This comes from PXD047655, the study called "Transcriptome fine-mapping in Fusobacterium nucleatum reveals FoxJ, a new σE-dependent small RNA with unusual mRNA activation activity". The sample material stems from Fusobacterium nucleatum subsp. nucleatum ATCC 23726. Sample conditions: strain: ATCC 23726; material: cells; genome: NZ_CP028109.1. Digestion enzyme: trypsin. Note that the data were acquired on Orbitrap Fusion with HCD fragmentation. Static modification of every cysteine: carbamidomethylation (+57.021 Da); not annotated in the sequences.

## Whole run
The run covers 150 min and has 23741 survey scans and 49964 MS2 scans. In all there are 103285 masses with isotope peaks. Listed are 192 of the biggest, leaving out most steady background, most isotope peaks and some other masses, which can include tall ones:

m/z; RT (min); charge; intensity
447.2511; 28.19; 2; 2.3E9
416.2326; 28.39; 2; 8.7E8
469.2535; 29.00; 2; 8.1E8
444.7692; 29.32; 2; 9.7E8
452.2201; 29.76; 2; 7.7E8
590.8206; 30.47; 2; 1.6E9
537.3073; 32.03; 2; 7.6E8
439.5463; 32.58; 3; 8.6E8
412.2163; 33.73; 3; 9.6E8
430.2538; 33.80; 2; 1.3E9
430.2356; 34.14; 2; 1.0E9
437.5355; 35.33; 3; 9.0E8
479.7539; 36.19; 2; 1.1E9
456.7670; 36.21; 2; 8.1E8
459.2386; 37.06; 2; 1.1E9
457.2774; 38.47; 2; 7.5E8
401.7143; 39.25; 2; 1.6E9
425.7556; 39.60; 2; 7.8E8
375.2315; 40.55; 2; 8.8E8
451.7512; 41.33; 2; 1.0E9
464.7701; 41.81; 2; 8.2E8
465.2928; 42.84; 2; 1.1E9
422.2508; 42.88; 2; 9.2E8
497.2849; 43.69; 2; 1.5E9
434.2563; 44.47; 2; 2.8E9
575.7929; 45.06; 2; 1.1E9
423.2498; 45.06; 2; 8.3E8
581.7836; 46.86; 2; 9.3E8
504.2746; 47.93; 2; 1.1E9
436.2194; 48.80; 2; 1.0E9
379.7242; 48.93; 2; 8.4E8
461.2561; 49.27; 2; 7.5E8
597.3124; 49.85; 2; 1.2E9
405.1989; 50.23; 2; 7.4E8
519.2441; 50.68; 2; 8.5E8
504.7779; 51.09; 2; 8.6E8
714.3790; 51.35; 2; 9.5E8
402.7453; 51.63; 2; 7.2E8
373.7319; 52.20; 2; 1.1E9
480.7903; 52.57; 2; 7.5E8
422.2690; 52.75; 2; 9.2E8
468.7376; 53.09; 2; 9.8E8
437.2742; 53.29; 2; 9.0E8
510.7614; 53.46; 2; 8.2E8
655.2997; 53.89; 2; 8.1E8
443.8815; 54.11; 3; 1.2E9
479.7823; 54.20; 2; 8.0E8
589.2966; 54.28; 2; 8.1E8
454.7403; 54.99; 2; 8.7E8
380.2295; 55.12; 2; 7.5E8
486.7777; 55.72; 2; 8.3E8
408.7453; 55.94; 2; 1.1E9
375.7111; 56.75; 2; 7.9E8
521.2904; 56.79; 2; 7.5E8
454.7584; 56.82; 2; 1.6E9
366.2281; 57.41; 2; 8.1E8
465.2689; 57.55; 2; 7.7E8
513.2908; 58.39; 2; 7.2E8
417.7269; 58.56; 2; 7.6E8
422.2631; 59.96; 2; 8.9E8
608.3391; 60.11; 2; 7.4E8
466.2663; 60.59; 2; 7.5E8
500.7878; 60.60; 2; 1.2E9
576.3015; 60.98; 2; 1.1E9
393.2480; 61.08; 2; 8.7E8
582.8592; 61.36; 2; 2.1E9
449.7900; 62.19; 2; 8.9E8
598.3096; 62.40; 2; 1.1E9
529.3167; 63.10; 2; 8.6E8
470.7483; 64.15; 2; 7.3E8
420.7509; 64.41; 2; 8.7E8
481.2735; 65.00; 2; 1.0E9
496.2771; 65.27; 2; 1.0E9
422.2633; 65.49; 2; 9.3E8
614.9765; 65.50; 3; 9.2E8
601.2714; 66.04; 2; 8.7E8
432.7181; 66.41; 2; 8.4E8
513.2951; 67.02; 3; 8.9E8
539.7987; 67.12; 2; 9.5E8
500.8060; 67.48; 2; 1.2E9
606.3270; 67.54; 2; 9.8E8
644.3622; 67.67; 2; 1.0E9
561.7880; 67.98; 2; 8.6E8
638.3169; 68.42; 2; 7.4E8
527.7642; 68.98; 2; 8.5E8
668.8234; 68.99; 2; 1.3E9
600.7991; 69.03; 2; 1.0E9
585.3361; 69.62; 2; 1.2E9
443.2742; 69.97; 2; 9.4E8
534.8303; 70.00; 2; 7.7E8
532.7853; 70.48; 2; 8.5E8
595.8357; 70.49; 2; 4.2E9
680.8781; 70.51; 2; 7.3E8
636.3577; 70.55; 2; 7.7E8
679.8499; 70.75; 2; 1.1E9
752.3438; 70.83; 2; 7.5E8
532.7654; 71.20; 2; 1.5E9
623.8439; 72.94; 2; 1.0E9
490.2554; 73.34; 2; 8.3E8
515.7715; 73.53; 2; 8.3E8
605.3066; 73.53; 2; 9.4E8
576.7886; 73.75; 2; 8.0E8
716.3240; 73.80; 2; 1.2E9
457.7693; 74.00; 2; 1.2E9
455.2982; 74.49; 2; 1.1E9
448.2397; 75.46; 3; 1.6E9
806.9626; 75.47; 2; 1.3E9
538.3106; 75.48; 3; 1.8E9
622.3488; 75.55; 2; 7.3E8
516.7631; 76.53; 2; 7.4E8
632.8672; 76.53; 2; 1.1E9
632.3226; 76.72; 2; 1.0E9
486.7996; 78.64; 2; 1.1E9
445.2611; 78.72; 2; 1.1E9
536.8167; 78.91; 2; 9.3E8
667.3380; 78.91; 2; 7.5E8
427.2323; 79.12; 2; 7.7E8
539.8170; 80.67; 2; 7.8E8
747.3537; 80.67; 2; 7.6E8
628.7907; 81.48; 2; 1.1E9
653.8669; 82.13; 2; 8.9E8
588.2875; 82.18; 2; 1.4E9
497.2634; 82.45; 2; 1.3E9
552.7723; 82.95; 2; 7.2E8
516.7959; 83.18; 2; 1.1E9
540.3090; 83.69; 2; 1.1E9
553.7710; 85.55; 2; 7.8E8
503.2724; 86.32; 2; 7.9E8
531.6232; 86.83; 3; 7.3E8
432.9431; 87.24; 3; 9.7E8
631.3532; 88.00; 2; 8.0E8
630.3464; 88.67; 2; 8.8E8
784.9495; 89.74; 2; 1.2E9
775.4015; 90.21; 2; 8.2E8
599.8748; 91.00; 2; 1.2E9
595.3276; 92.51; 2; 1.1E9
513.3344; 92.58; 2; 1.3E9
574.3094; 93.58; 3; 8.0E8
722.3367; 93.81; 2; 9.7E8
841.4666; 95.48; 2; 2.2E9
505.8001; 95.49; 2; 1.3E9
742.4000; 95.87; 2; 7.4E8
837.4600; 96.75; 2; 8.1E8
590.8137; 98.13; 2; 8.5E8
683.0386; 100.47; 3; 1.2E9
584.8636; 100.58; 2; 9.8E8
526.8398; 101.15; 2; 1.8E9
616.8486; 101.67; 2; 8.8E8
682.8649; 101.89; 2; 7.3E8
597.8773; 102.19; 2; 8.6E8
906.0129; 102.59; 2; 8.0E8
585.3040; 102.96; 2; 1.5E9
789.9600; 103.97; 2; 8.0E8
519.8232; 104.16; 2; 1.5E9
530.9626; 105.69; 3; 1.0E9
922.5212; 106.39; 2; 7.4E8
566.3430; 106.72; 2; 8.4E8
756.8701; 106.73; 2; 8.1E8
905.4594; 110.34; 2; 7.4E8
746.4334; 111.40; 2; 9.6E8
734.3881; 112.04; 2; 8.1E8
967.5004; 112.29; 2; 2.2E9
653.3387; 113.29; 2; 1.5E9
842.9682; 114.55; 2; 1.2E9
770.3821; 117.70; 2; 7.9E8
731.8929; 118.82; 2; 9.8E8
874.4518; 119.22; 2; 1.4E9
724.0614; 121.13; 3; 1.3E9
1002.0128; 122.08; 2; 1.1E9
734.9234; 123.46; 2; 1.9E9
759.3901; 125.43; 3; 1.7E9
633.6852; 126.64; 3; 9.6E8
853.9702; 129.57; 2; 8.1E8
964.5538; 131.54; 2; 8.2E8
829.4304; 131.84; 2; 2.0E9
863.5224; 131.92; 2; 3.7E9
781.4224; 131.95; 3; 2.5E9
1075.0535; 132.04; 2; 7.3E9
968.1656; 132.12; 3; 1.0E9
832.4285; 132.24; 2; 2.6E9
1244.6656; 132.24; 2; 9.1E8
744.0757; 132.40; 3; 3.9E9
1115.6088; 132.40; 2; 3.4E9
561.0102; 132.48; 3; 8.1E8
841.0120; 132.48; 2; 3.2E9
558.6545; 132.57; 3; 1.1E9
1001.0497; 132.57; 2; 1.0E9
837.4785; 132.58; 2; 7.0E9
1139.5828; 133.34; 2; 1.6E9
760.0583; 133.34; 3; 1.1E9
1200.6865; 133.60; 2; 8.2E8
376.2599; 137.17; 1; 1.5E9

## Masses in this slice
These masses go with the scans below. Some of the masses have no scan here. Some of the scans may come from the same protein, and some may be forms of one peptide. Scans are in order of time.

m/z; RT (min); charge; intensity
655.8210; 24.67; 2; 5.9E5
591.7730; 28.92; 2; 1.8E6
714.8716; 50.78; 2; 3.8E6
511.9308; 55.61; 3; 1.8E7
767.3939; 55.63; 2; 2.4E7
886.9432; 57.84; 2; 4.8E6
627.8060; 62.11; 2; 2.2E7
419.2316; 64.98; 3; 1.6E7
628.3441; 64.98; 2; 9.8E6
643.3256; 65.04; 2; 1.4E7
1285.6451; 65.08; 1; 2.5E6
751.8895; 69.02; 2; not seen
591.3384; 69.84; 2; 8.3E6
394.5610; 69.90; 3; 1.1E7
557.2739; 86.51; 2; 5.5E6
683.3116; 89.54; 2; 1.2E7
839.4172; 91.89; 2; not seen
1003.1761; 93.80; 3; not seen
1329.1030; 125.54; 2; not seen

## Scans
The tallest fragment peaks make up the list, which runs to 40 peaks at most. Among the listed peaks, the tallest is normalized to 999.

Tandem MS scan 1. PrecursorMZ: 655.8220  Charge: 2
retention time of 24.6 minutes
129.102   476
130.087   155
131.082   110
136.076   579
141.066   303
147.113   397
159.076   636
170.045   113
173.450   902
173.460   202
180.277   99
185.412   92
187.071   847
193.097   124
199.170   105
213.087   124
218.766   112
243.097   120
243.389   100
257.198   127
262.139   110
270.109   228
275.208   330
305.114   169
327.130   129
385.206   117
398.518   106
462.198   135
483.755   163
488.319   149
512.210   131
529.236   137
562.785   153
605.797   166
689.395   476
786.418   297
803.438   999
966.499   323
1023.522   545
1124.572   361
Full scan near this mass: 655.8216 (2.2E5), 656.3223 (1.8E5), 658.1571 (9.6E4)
Peak assignments: 129.10 = y1-H2O; 130.09 = y1-NH3; 136.08 = Imm-Y; 147.11 = y1; 159.08 = a2; 187.07 = b2; 257.20 = y2-H2O; 270.11 = b3-H2O; 275.21 = y2; 327.13 = b4-H2O; 483.76 = y8^2+; 488.32 = y4; 562.79 = y10^2+; 689.40 = y6; 786.42 = y7-NH3; 803.44 = y7; 966.50 = y8; 1023.52 = y9; 1124.57 = y10
Peptide matches: {"GETGYNSNNVKK": "99%"}
From: Autotransporter beta-domain protein (HMPREF0397_0488, D5RBA3)

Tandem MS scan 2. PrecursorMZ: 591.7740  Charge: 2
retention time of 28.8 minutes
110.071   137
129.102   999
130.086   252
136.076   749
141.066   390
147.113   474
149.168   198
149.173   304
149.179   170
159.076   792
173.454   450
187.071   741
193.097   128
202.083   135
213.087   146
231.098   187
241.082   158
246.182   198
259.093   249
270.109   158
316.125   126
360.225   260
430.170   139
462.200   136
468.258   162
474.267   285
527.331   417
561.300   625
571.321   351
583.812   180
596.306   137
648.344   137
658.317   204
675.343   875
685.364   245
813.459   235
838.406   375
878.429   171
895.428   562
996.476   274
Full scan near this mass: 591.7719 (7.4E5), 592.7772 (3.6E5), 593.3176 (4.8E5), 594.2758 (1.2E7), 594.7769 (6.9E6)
Compared with scan 1, the neutral mass is about 128.10 Da lighter. Shared peaks include scan 1's b2 and y1. Shifted by that mass: scan 1's y4 to 360.23 (y3 here), y6 to 561.30 (y5 here), y7 to 675.34 (y6 here), y8 to 838.41 (y7 here), y9 to 895.43 (y8 here).
Peak assignments: 129.10 = y1-H2O; 130.09 = y1-NH3; 136.08 = Imm-Y; 147.11 = y1; 159.08 = a2; 187.07 = b2; 202.08 = NS internal; 213.09 = ET-H2O internal; 231.10 = ET internal; 246.18 = y2; 270.11 = b3-H2O; 316.13 = NSN internal; 360.23 = y3; 430.17 = NSNN internal; 474.27 = y4; 561.30 = y5; 658.32 = y6-NH3; 675.34 = y6; 838.41 = y7; 895.43 = y8; 996.48 = y9
Peptide matches: {"GETGYNSNNVK": "99%"}
From: Autotransporter beta-domain protein (HMPREF0397_0488, D5RBA3)

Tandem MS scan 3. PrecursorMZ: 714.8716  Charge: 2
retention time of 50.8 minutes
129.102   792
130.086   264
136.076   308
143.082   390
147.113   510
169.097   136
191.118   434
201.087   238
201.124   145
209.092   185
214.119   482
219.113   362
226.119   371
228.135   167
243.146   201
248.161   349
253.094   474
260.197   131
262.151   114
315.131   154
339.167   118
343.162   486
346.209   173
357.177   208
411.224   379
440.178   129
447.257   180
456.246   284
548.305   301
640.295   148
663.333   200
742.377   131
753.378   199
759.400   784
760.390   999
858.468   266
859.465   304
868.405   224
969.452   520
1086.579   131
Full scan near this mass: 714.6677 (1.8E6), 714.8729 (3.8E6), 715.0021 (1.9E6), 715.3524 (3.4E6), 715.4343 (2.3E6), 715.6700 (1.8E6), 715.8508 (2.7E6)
Peak assignments: 129.10 = y1-H2O; 130.09 = y1-NH3; 147.11 = y1; 201.12 = y2-NH3; 343.16 = b3; 440.18 = b4-NH3; 858.47 = y8-NH3; 1086.58 = y10
Peptide matches: {"DNINPEITISNAK": "55%"}
From: a variant or close relative of Autotransporter beta-domain protein (HMPREF0397_0488, D5RBA3), if the peptide is right
Looks chimeric with: FANKTDLNDYTK (2+, m/z 715.35): 219.11 = b2; 248.16 = y2; 411.22 = y3; 640.30 = y5; 753.38 = y6; 868.41 = y7; 969.45 = y8

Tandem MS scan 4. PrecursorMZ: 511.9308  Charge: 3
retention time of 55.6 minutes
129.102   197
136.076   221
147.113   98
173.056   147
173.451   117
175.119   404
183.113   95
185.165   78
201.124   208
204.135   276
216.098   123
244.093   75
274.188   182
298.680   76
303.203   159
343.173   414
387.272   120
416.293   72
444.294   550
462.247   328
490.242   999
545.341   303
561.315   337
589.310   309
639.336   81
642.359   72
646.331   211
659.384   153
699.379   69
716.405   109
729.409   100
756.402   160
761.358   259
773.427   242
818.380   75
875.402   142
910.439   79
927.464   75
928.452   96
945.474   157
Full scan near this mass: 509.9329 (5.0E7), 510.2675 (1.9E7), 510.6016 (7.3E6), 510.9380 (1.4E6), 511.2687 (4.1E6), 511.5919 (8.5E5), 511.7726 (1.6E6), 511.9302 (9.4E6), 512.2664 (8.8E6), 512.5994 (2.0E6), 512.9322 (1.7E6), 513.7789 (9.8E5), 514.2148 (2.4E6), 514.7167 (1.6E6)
Peak assignments: 173.06 = GD internal; 175.12 = y1; 216.10 = NT internal; 274.19 = y2; 343.17 = b3; 387.27 = y3; 444.29 = y4; 462.25 = a4; 490.24 = b4; 545.34 = y5; 561.32 = a5; 589.31 = b5; 642.36 = y6-NH3; 646.33 = b6; 659.38 = y6; 699.38 = y7-NH3; 716.41 = y7; 756.40 = y8-NH3; 761.36 = b7; 773.43 = y8; 818.38 = b8; 875.40 = b9; 927.46 = y10-H2O; 928.45 = y10-NH3; 945.47 = y10
Peptide matches: {"RGEFVGDGGNTGLVR": "99%"}
From: Autotransporter beta-domain protein (HMPREF0397_0488, D5RBA3)

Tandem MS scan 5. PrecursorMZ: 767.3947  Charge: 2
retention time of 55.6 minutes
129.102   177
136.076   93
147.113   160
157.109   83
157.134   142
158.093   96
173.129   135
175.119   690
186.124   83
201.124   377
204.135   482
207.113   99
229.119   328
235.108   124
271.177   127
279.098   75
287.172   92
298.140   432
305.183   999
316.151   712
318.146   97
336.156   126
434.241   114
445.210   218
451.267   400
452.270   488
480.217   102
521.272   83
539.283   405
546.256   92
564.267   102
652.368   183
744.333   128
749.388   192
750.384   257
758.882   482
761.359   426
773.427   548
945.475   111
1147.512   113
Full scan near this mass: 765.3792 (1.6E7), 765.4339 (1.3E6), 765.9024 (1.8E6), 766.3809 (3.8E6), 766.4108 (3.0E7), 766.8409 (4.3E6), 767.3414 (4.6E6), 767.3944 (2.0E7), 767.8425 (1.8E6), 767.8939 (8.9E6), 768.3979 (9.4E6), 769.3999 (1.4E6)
The same neutral mass as scan 4, in a different charge state and at about the same time. Recurring here: scan 4's b7, y1, y8 and y10.
Peak assignments: 157.11 = y1-H2O; 158.09 = y1-NH3; 175.12 = y1; 744.33 = b7-NH3; 758.88 = precursor-NH3^2+; 761.36 = b7; 773.43 = y8; 945.48 = y10; 1147.51 = b12
Peptide matches: {"RGEFVGDGGNTGLVR": "90%"}
From: Autotransporter beta-domain protein (HMPREF0397_0488, D5RBA3)

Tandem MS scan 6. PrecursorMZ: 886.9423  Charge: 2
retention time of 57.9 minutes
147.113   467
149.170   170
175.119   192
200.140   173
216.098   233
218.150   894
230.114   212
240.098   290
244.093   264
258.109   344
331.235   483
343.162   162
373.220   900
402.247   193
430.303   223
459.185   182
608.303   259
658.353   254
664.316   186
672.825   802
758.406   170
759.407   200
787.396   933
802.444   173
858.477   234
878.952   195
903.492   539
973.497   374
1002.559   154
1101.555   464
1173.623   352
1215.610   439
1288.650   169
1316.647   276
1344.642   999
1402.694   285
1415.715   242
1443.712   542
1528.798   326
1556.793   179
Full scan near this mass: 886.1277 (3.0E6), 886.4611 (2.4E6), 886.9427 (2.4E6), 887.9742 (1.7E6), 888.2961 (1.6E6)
Peak assignments: 175.12 = y1; 230.11 = a2; 240.10 = b2-H2O; 258.11 = b2; 343.16 = IND internal; 373.22 = y3; 802.44 = y7; 903.49 = y8; 1002.56 = y9; 1173.62 = y11; 1288.65 = y12; 1402.69 = y13
Peptide matches: {"QEINDGNVTTNTIPTR": "99%"}
From: Autotransporter beta-domain protein (HMPREF0397_0488, D5RBA3)

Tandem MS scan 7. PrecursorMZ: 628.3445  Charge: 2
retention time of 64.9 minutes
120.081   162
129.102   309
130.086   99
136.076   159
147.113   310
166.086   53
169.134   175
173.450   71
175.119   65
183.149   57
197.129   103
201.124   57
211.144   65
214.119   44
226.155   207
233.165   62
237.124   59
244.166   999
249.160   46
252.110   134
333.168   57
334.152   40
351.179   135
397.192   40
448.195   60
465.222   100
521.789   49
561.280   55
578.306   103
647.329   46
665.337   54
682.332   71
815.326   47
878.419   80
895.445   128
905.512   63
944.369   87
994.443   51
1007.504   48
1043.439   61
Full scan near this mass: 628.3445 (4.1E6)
Peak assignments: 120.08 = Imm-F; 129.10 = y1-H2O; 130.09 = y1-NH3; 147.11 = y1; 169.13 = VP-CO internal; 197.13 = VP internal; 201.12 = LS internal; 214.12 = b2; 226.16 = y2-H2O; 244.17 = y2; 252.11 = NH internal; 334.15 = b3-NH3; 351.18 = b3; 448.20 = b4-NH3; 465.22 = b4; 521.79 = y9^2+; 561.28 = b5-NH3; 578.31 = b5; 647.33 = b6-H2O; 665.34 = b6; 895.45 = b8-H2O; 905.51 = y8
Peptide matches: {"VNHNLSFTVPK": "99%"}
From: Autotransporter beta-domain protein (HMPREF0397_0488, D5RBA3)

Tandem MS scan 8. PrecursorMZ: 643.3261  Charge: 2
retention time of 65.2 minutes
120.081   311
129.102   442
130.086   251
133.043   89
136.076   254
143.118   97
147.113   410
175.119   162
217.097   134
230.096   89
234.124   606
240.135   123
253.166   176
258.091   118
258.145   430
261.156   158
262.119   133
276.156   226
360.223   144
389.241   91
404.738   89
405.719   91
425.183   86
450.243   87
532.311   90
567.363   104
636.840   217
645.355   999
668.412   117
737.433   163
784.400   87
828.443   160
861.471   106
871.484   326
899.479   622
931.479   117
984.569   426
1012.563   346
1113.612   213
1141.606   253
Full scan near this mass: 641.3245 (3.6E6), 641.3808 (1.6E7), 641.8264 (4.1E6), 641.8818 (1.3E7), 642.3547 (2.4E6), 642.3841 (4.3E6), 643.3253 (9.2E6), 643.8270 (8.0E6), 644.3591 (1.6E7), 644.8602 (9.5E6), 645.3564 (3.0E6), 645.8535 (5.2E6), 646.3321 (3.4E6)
Peak assignments: 120.08 = Imm-F; 129.10 = y1-H2O; 130.09 = y1-NH3; 136.08 = Imm-Y; 147.11 = y1; 234.12 = a2; 261.16 = y2; 262.12 = b2; 360.22 = y3; 425.18 = b3; 861.47 = y8
Peptide matches: {"NFYTEGTIVNK": "99%"}
From: Autotransporter beta-domain protein (HMPREF0397_0488, D5RBA3)

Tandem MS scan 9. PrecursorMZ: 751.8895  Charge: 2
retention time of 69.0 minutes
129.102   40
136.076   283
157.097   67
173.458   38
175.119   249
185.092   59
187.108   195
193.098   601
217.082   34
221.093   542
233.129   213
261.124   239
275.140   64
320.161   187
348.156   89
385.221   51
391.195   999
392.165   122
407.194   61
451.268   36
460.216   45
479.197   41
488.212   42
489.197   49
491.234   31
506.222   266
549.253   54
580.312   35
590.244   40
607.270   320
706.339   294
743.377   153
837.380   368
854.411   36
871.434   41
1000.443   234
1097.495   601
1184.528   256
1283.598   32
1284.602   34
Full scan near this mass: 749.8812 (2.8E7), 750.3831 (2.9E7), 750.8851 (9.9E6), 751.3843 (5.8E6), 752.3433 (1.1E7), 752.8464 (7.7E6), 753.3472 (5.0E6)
Peak assignments: 175.12 = y1; 320.16 = b6-H2O^2+; 385.22 = b3; 743.38 = precursor-NH3^2+
Peptide matches: {"RIDANSLAMENIR": "60%"}
From: Efflux ABC transporter, permease protein (HMPREF0397_0844, D5RCA9), if the peptide is right
Looks chimeric with: GYVSPYMVTDSER (2+, m/z 752.34): 221.09 = b2; 391.20 = y3; 407.19 = b4; 506.22 = y4; 607.27 = y5; 706.34 = y6; 837.38 = y7; 1000.44 = y8; 1097.50 = y9; 1184.53 = y10; 1283.60 = y11

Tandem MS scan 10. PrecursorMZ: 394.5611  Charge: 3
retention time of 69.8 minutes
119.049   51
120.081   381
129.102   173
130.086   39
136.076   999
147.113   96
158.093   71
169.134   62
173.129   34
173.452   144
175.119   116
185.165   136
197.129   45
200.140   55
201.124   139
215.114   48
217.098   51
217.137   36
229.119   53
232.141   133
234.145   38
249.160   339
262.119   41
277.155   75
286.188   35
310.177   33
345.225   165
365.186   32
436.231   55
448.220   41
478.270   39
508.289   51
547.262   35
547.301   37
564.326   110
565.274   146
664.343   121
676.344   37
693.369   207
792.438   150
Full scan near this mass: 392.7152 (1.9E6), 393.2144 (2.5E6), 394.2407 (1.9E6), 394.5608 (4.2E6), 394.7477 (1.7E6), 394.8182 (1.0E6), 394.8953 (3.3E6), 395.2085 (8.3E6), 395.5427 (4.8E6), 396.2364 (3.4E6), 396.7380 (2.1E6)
Peak assignments: 120.08 = Imm-F; 129.10 = y1-H2O; 130.09 = y1-NH3; 136.08 = Imm-Y; 147.11 = y1; 201.12 = VE-CO internal; 229.12 = VE internal; 249.16 = a2; 262.12 = NF internal; 277.16 = b2; 286.19 = y2-NH3; 547.26 = ENFR internal; 547.30 = y4-NH3; 564.33 = y4; 676.34 = y5-NH3; 693.37 = y5; 792.44 = y6
Peptide matches: {"IYLVENFRK": "99%"}
From: Uncharacterized protein (HMPREF0397_0962, D5RCM7)

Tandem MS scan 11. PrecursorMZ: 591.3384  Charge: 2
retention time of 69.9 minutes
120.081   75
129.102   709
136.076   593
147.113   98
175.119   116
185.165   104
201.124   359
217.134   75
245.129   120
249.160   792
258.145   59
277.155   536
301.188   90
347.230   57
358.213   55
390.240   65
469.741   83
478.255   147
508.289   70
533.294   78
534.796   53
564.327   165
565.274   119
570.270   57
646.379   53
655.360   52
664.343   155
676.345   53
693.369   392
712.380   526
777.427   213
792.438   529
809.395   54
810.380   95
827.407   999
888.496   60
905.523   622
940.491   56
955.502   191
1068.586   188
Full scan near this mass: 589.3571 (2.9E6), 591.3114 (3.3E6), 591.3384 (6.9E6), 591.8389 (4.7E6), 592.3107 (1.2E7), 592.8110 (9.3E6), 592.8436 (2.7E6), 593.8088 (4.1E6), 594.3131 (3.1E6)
The same neutral mass as scan 10, at another charge and at about the same time. The peaks in common include that scan's b2, y1, y4, y5 and y6.
Peak assignments: 120.08 = Imm-F; 129.10 = y1-H2O; 136.08 = Imm-Y; 147.11 = y1; 249.16 = a2; 277.16 = b2; 390.24 = b3; 534.80 = y8^2+; 564.33 = y4; 676.35 = y5-NH3; 693.37 = y5; 792.44 = y6; 888.50 = y7-NH3; 905.52 = y7; 1068.59 = y8
Peptide matches: {"IYLVENFRK": "99%"}
From: Uncharacterized protein (HMPREF0397_0962, D5RCM7)

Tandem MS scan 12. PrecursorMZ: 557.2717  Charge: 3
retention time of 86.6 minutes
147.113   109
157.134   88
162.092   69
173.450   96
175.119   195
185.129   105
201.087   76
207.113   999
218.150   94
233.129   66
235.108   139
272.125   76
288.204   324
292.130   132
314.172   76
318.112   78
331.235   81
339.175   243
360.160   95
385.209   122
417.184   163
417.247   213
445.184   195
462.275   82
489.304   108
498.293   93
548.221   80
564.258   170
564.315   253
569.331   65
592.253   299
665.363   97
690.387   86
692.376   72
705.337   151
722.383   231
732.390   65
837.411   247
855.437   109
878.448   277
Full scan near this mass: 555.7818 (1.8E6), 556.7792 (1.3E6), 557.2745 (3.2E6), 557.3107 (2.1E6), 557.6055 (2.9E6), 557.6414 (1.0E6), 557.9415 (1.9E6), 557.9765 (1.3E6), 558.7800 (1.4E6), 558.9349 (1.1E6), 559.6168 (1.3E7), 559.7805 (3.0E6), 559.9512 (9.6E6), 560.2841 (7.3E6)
Peak assignments: 175.12 = y1; 288.20 = y2; 417.25 = y3; 445.18 = b4; 564.26 = a5; 564.32 = y4; 592.25 = b5; 665.36 = y5; 705.34 = b6; 722.38 = y6; 837.41 = y7
Peptide matches: {"SGYHFIQN(+0.98)GTFELR": "90%"}
From: Autotransporter beta-domain protein (HMPREF0397_0488, D5RBA3)

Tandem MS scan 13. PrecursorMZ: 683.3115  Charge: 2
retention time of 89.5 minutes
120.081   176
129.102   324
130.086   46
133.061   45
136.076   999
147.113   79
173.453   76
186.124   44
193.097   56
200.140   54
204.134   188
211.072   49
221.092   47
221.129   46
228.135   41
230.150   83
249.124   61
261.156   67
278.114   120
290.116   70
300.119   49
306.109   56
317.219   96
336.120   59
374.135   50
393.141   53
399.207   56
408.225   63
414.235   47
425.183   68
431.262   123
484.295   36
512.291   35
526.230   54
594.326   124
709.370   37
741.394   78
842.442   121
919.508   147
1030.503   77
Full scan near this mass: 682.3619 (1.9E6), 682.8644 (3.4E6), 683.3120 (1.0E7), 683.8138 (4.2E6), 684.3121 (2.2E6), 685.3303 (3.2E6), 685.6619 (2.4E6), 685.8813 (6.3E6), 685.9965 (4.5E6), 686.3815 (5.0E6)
Peak assignments: 120.08 = Imm-F; 129.10 = y1-H2O; 130.09 = y1-NH3; 136.08 = Imm-Y; 147.11 = y1; 186.12 = y2-H2O; 193.10 = GY-CO internal; 200.14 = NI-CO internal; 204.13 = y2; 221.09 = GY internal; 221.13 = TF-CO internal; 228.14 = NI internal; 249.12 = TF internal; 278.11 = YN internal; 290.12 = GMT internal; 317.22 = y3; 336.12 = b3; 393.14 = b4; 414.24 = y4-NH3; 425.18 = FYN internal; 431.26 = y4; 526.23 = TFYN internal; 594.33 = y5; 741.39 = y6; 842.44 = y7; 1030.50 = y9
Peptide matches: {"DGYGMTFYNIGK": "99%"}
From: Autotransporter beta-domain protein (HMPREF0397_0488, D5RBA3)

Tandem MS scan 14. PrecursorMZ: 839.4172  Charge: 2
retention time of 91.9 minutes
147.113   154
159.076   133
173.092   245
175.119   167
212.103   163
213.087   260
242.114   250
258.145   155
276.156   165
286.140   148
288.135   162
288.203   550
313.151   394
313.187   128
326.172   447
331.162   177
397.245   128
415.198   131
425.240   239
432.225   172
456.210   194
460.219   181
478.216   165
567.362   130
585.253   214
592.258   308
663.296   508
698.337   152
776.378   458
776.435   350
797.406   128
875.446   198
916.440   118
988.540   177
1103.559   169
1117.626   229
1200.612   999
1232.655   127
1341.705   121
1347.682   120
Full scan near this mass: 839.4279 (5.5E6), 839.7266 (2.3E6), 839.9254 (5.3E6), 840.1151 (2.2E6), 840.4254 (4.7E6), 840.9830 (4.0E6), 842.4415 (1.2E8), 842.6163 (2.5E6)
Peak assignments: 147.11 = y1; 159.08 = TG internal; 173.09 = b2; 212.10 = b3-H2O; 213.09 = PD internal; 258.15 = y2-H2O; 276.16 = y2; 313.15 = b4-H2O; 326.17 = PDL internal; 331.16 = b4; 425.24 = PDLV internal; 460.22 = b5-H2O; 478.22 = y4; 592.26 = y5; 663.30 = y6; 776.38 = y7; 875.45 = y8; 988.54 = y9; 1103.56 = y10; 1347.68 = y12
Peptide matches: {"ATGTFPDLVLANSDEK": "99%"}
From: Uncharacterized protein (HMPREF0397_0962, D5RCM7)

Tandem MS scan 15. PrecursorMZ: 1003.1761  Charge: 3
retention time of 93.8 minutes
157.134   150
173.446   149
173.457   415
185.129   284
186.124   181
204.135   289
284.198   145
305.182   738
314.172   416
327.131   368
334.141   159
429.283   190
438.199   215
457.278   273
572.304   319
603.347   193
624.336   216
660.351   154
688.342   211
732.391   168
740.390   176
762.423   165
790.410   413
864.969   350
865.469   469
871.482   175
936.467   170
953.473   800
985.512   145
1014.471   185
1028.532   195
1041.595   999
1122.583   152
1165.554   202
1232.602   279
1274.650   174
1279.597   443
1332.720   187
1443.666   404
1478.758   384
Peak assignments: 157.13 = AI-CO internal; 185.13 = AI internal; 186.12 = b2; 204.14 = y2; 305.18 = y3; 327.13 = PDN internal; 334.14 = DFA internal; 429.28 = a5; 438.20 = NPPE internal; 457.28 = b5; 572.30 = b6; 603.35 = y6; 624.34 = PIVENA internal; 688.34 = PPENLH internal; 732.39 = y7; 790.41 = b8; 864.97 = y16^2+; 865.47 = y16^2+ iso1; 953.47 = b9; 1041.60 = y10; 1165.55 = b11; 1279.60 = b12
Peptide matches: {"KGSAIDFAYPDNPPENLHPIVENAITGK": "90%"}
From: Autotransporter beta-domain protein (HMPREF0397_0488, D5RBA3)

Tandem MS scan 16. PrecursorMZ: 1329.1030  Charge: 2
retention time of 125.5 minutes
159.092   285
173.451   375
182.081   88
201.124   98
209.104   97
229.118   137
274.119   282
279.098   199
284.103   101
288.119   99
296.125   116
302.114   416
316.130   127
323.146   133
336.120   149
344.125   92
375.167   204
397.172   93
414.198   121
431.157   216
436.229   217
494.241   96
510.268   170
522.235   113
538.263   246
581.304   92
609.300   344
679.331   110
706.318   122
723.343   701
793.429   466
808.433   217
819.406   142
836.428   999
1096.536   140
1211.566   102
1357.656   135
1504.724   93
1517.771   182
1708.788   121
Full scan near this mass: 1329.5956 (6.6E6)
Peak assignments: 159.09 = Imm-W; 182.08 = y1; 201.12 = ID-CO internal; 209.10 = HA internal; 229.12 = ID internal; 274.12 = DW-CO internal; 279.10 = y2-NH3; 288.12 = b3; 296.13 = y2; 302.11 = DW internal; 316.13 = WE internal; 323.15 = HAN internal; 375.17 = PYN internal; 414.20 = QGID internal; 431.16 = DWE internal; 436.23 = IHAN internal; 510.27 = a5; 522.24 = PYNF internal; 538.26 = b5; 581.30 = a6; 609.30 = b6; 679.33 = b12^2+; 706.32 = b7-NH3; 723.34 = b7; 808.43 = a8; 819.41 = b8-NH3; 836.43 = b8; 1096.54 = b10; 1357.66 = b12; 1504.72 = b13
Peptide matches: {"TGEIHANLPYNFFEQGIDWENY": "90%"}
From: Uncharacterized protein (HMPREF0397_0962, D5RCM7)

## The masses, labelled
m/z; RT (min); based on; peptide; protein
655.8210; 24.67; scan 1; GETGYNSNNVKK; Autotransporter beta-domain protein (D5RBA3)
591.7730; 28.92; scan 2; GETGYNSNNVK; Autotransporter beta-domain protein (D5RBA3)
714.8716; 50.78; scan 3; DNINPEITISNAK (uncertain); a variant or close relative of Autotransporter beta-domain protein (D5RBA3), if the peptide is right
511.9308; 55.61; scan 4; RGEFVGDGGNTGLVR; Autotransporter beta-domain protein (D5RBA3)
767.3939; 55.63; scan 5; RGEFVGDGGNTGLVR; Autotransporter beta-domain protein (D5RBA3)
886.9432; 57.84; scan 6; QEINDGNVTTNTIPTR; Autotransporter beta-domain protein (D5RBA3)
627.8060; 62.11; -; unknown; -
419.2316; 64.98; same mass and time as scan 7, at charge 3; VNHNLSFTVPK; Autotransporter beta-domain protein (D5RBA3)
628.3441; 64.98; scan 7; VNHNLSFTVPK; Autotransporter beta-domain protein (D5RBA3)
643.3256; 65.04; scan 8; NFYTEGTIVNK; Autotransporter beta-domain protein (D5RBA3)
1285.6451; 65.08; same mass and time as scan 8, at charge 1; NFYTEGTIVNK; Autotransporter beta-domain protein (D5RBA3)
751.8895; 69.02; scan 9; RIDANSLAMENIR (uncertain); Efflux ABC transporter, permease protein (D5RCA9), if the peptide is right
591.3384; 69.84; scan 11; IYLVENFRK; Uncharacterized protein (D5RCM7)
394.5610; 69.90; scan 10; IYLVENFRK; Uncharacterized protein (D5RCM7)
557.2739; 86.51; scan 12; SGYHFIQN(+0.98)GTFELR; Autotransporter beta-domain protein (D5RBA3)
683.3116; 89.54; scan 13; DGYGMTFYNIGK; Autotransporter beta-domain protein (D5RBA3)
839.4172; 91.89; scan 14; ATGTFPDLVLANSDEK; Uncharacterized protein (D5RCM7)
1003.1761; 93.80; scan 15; KGSAIDFAYPDNPPENLHPIVENAITGK; Autotransporter beta-domain protein (D5RBA3)
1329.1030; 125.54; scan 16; TGEIHANLPYNFFEQGIDWENY; Uncharacterized protein (D5RCM7)

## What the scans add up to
- Scans 1, 2, 4, 5, 6, 7, 8, 12, 13 and 15: 9 peptides of Autotransporter beta-domain protein (HMPREF0397_0488, D5RBA3). These scans cover residues 42-57, 220-230, 450-477, 496-510, 519-532, 562-584 and 594-605 of its 2122 residues. Scan 3 may belong here too.
- Scans 10, 11, 14 and 16: 3 peptides of Uncharacterized protein (HMPREF0397_0962, D5RCM7). These scans cover residues 72-87, 126-134 and 147-168 of its 168 residues.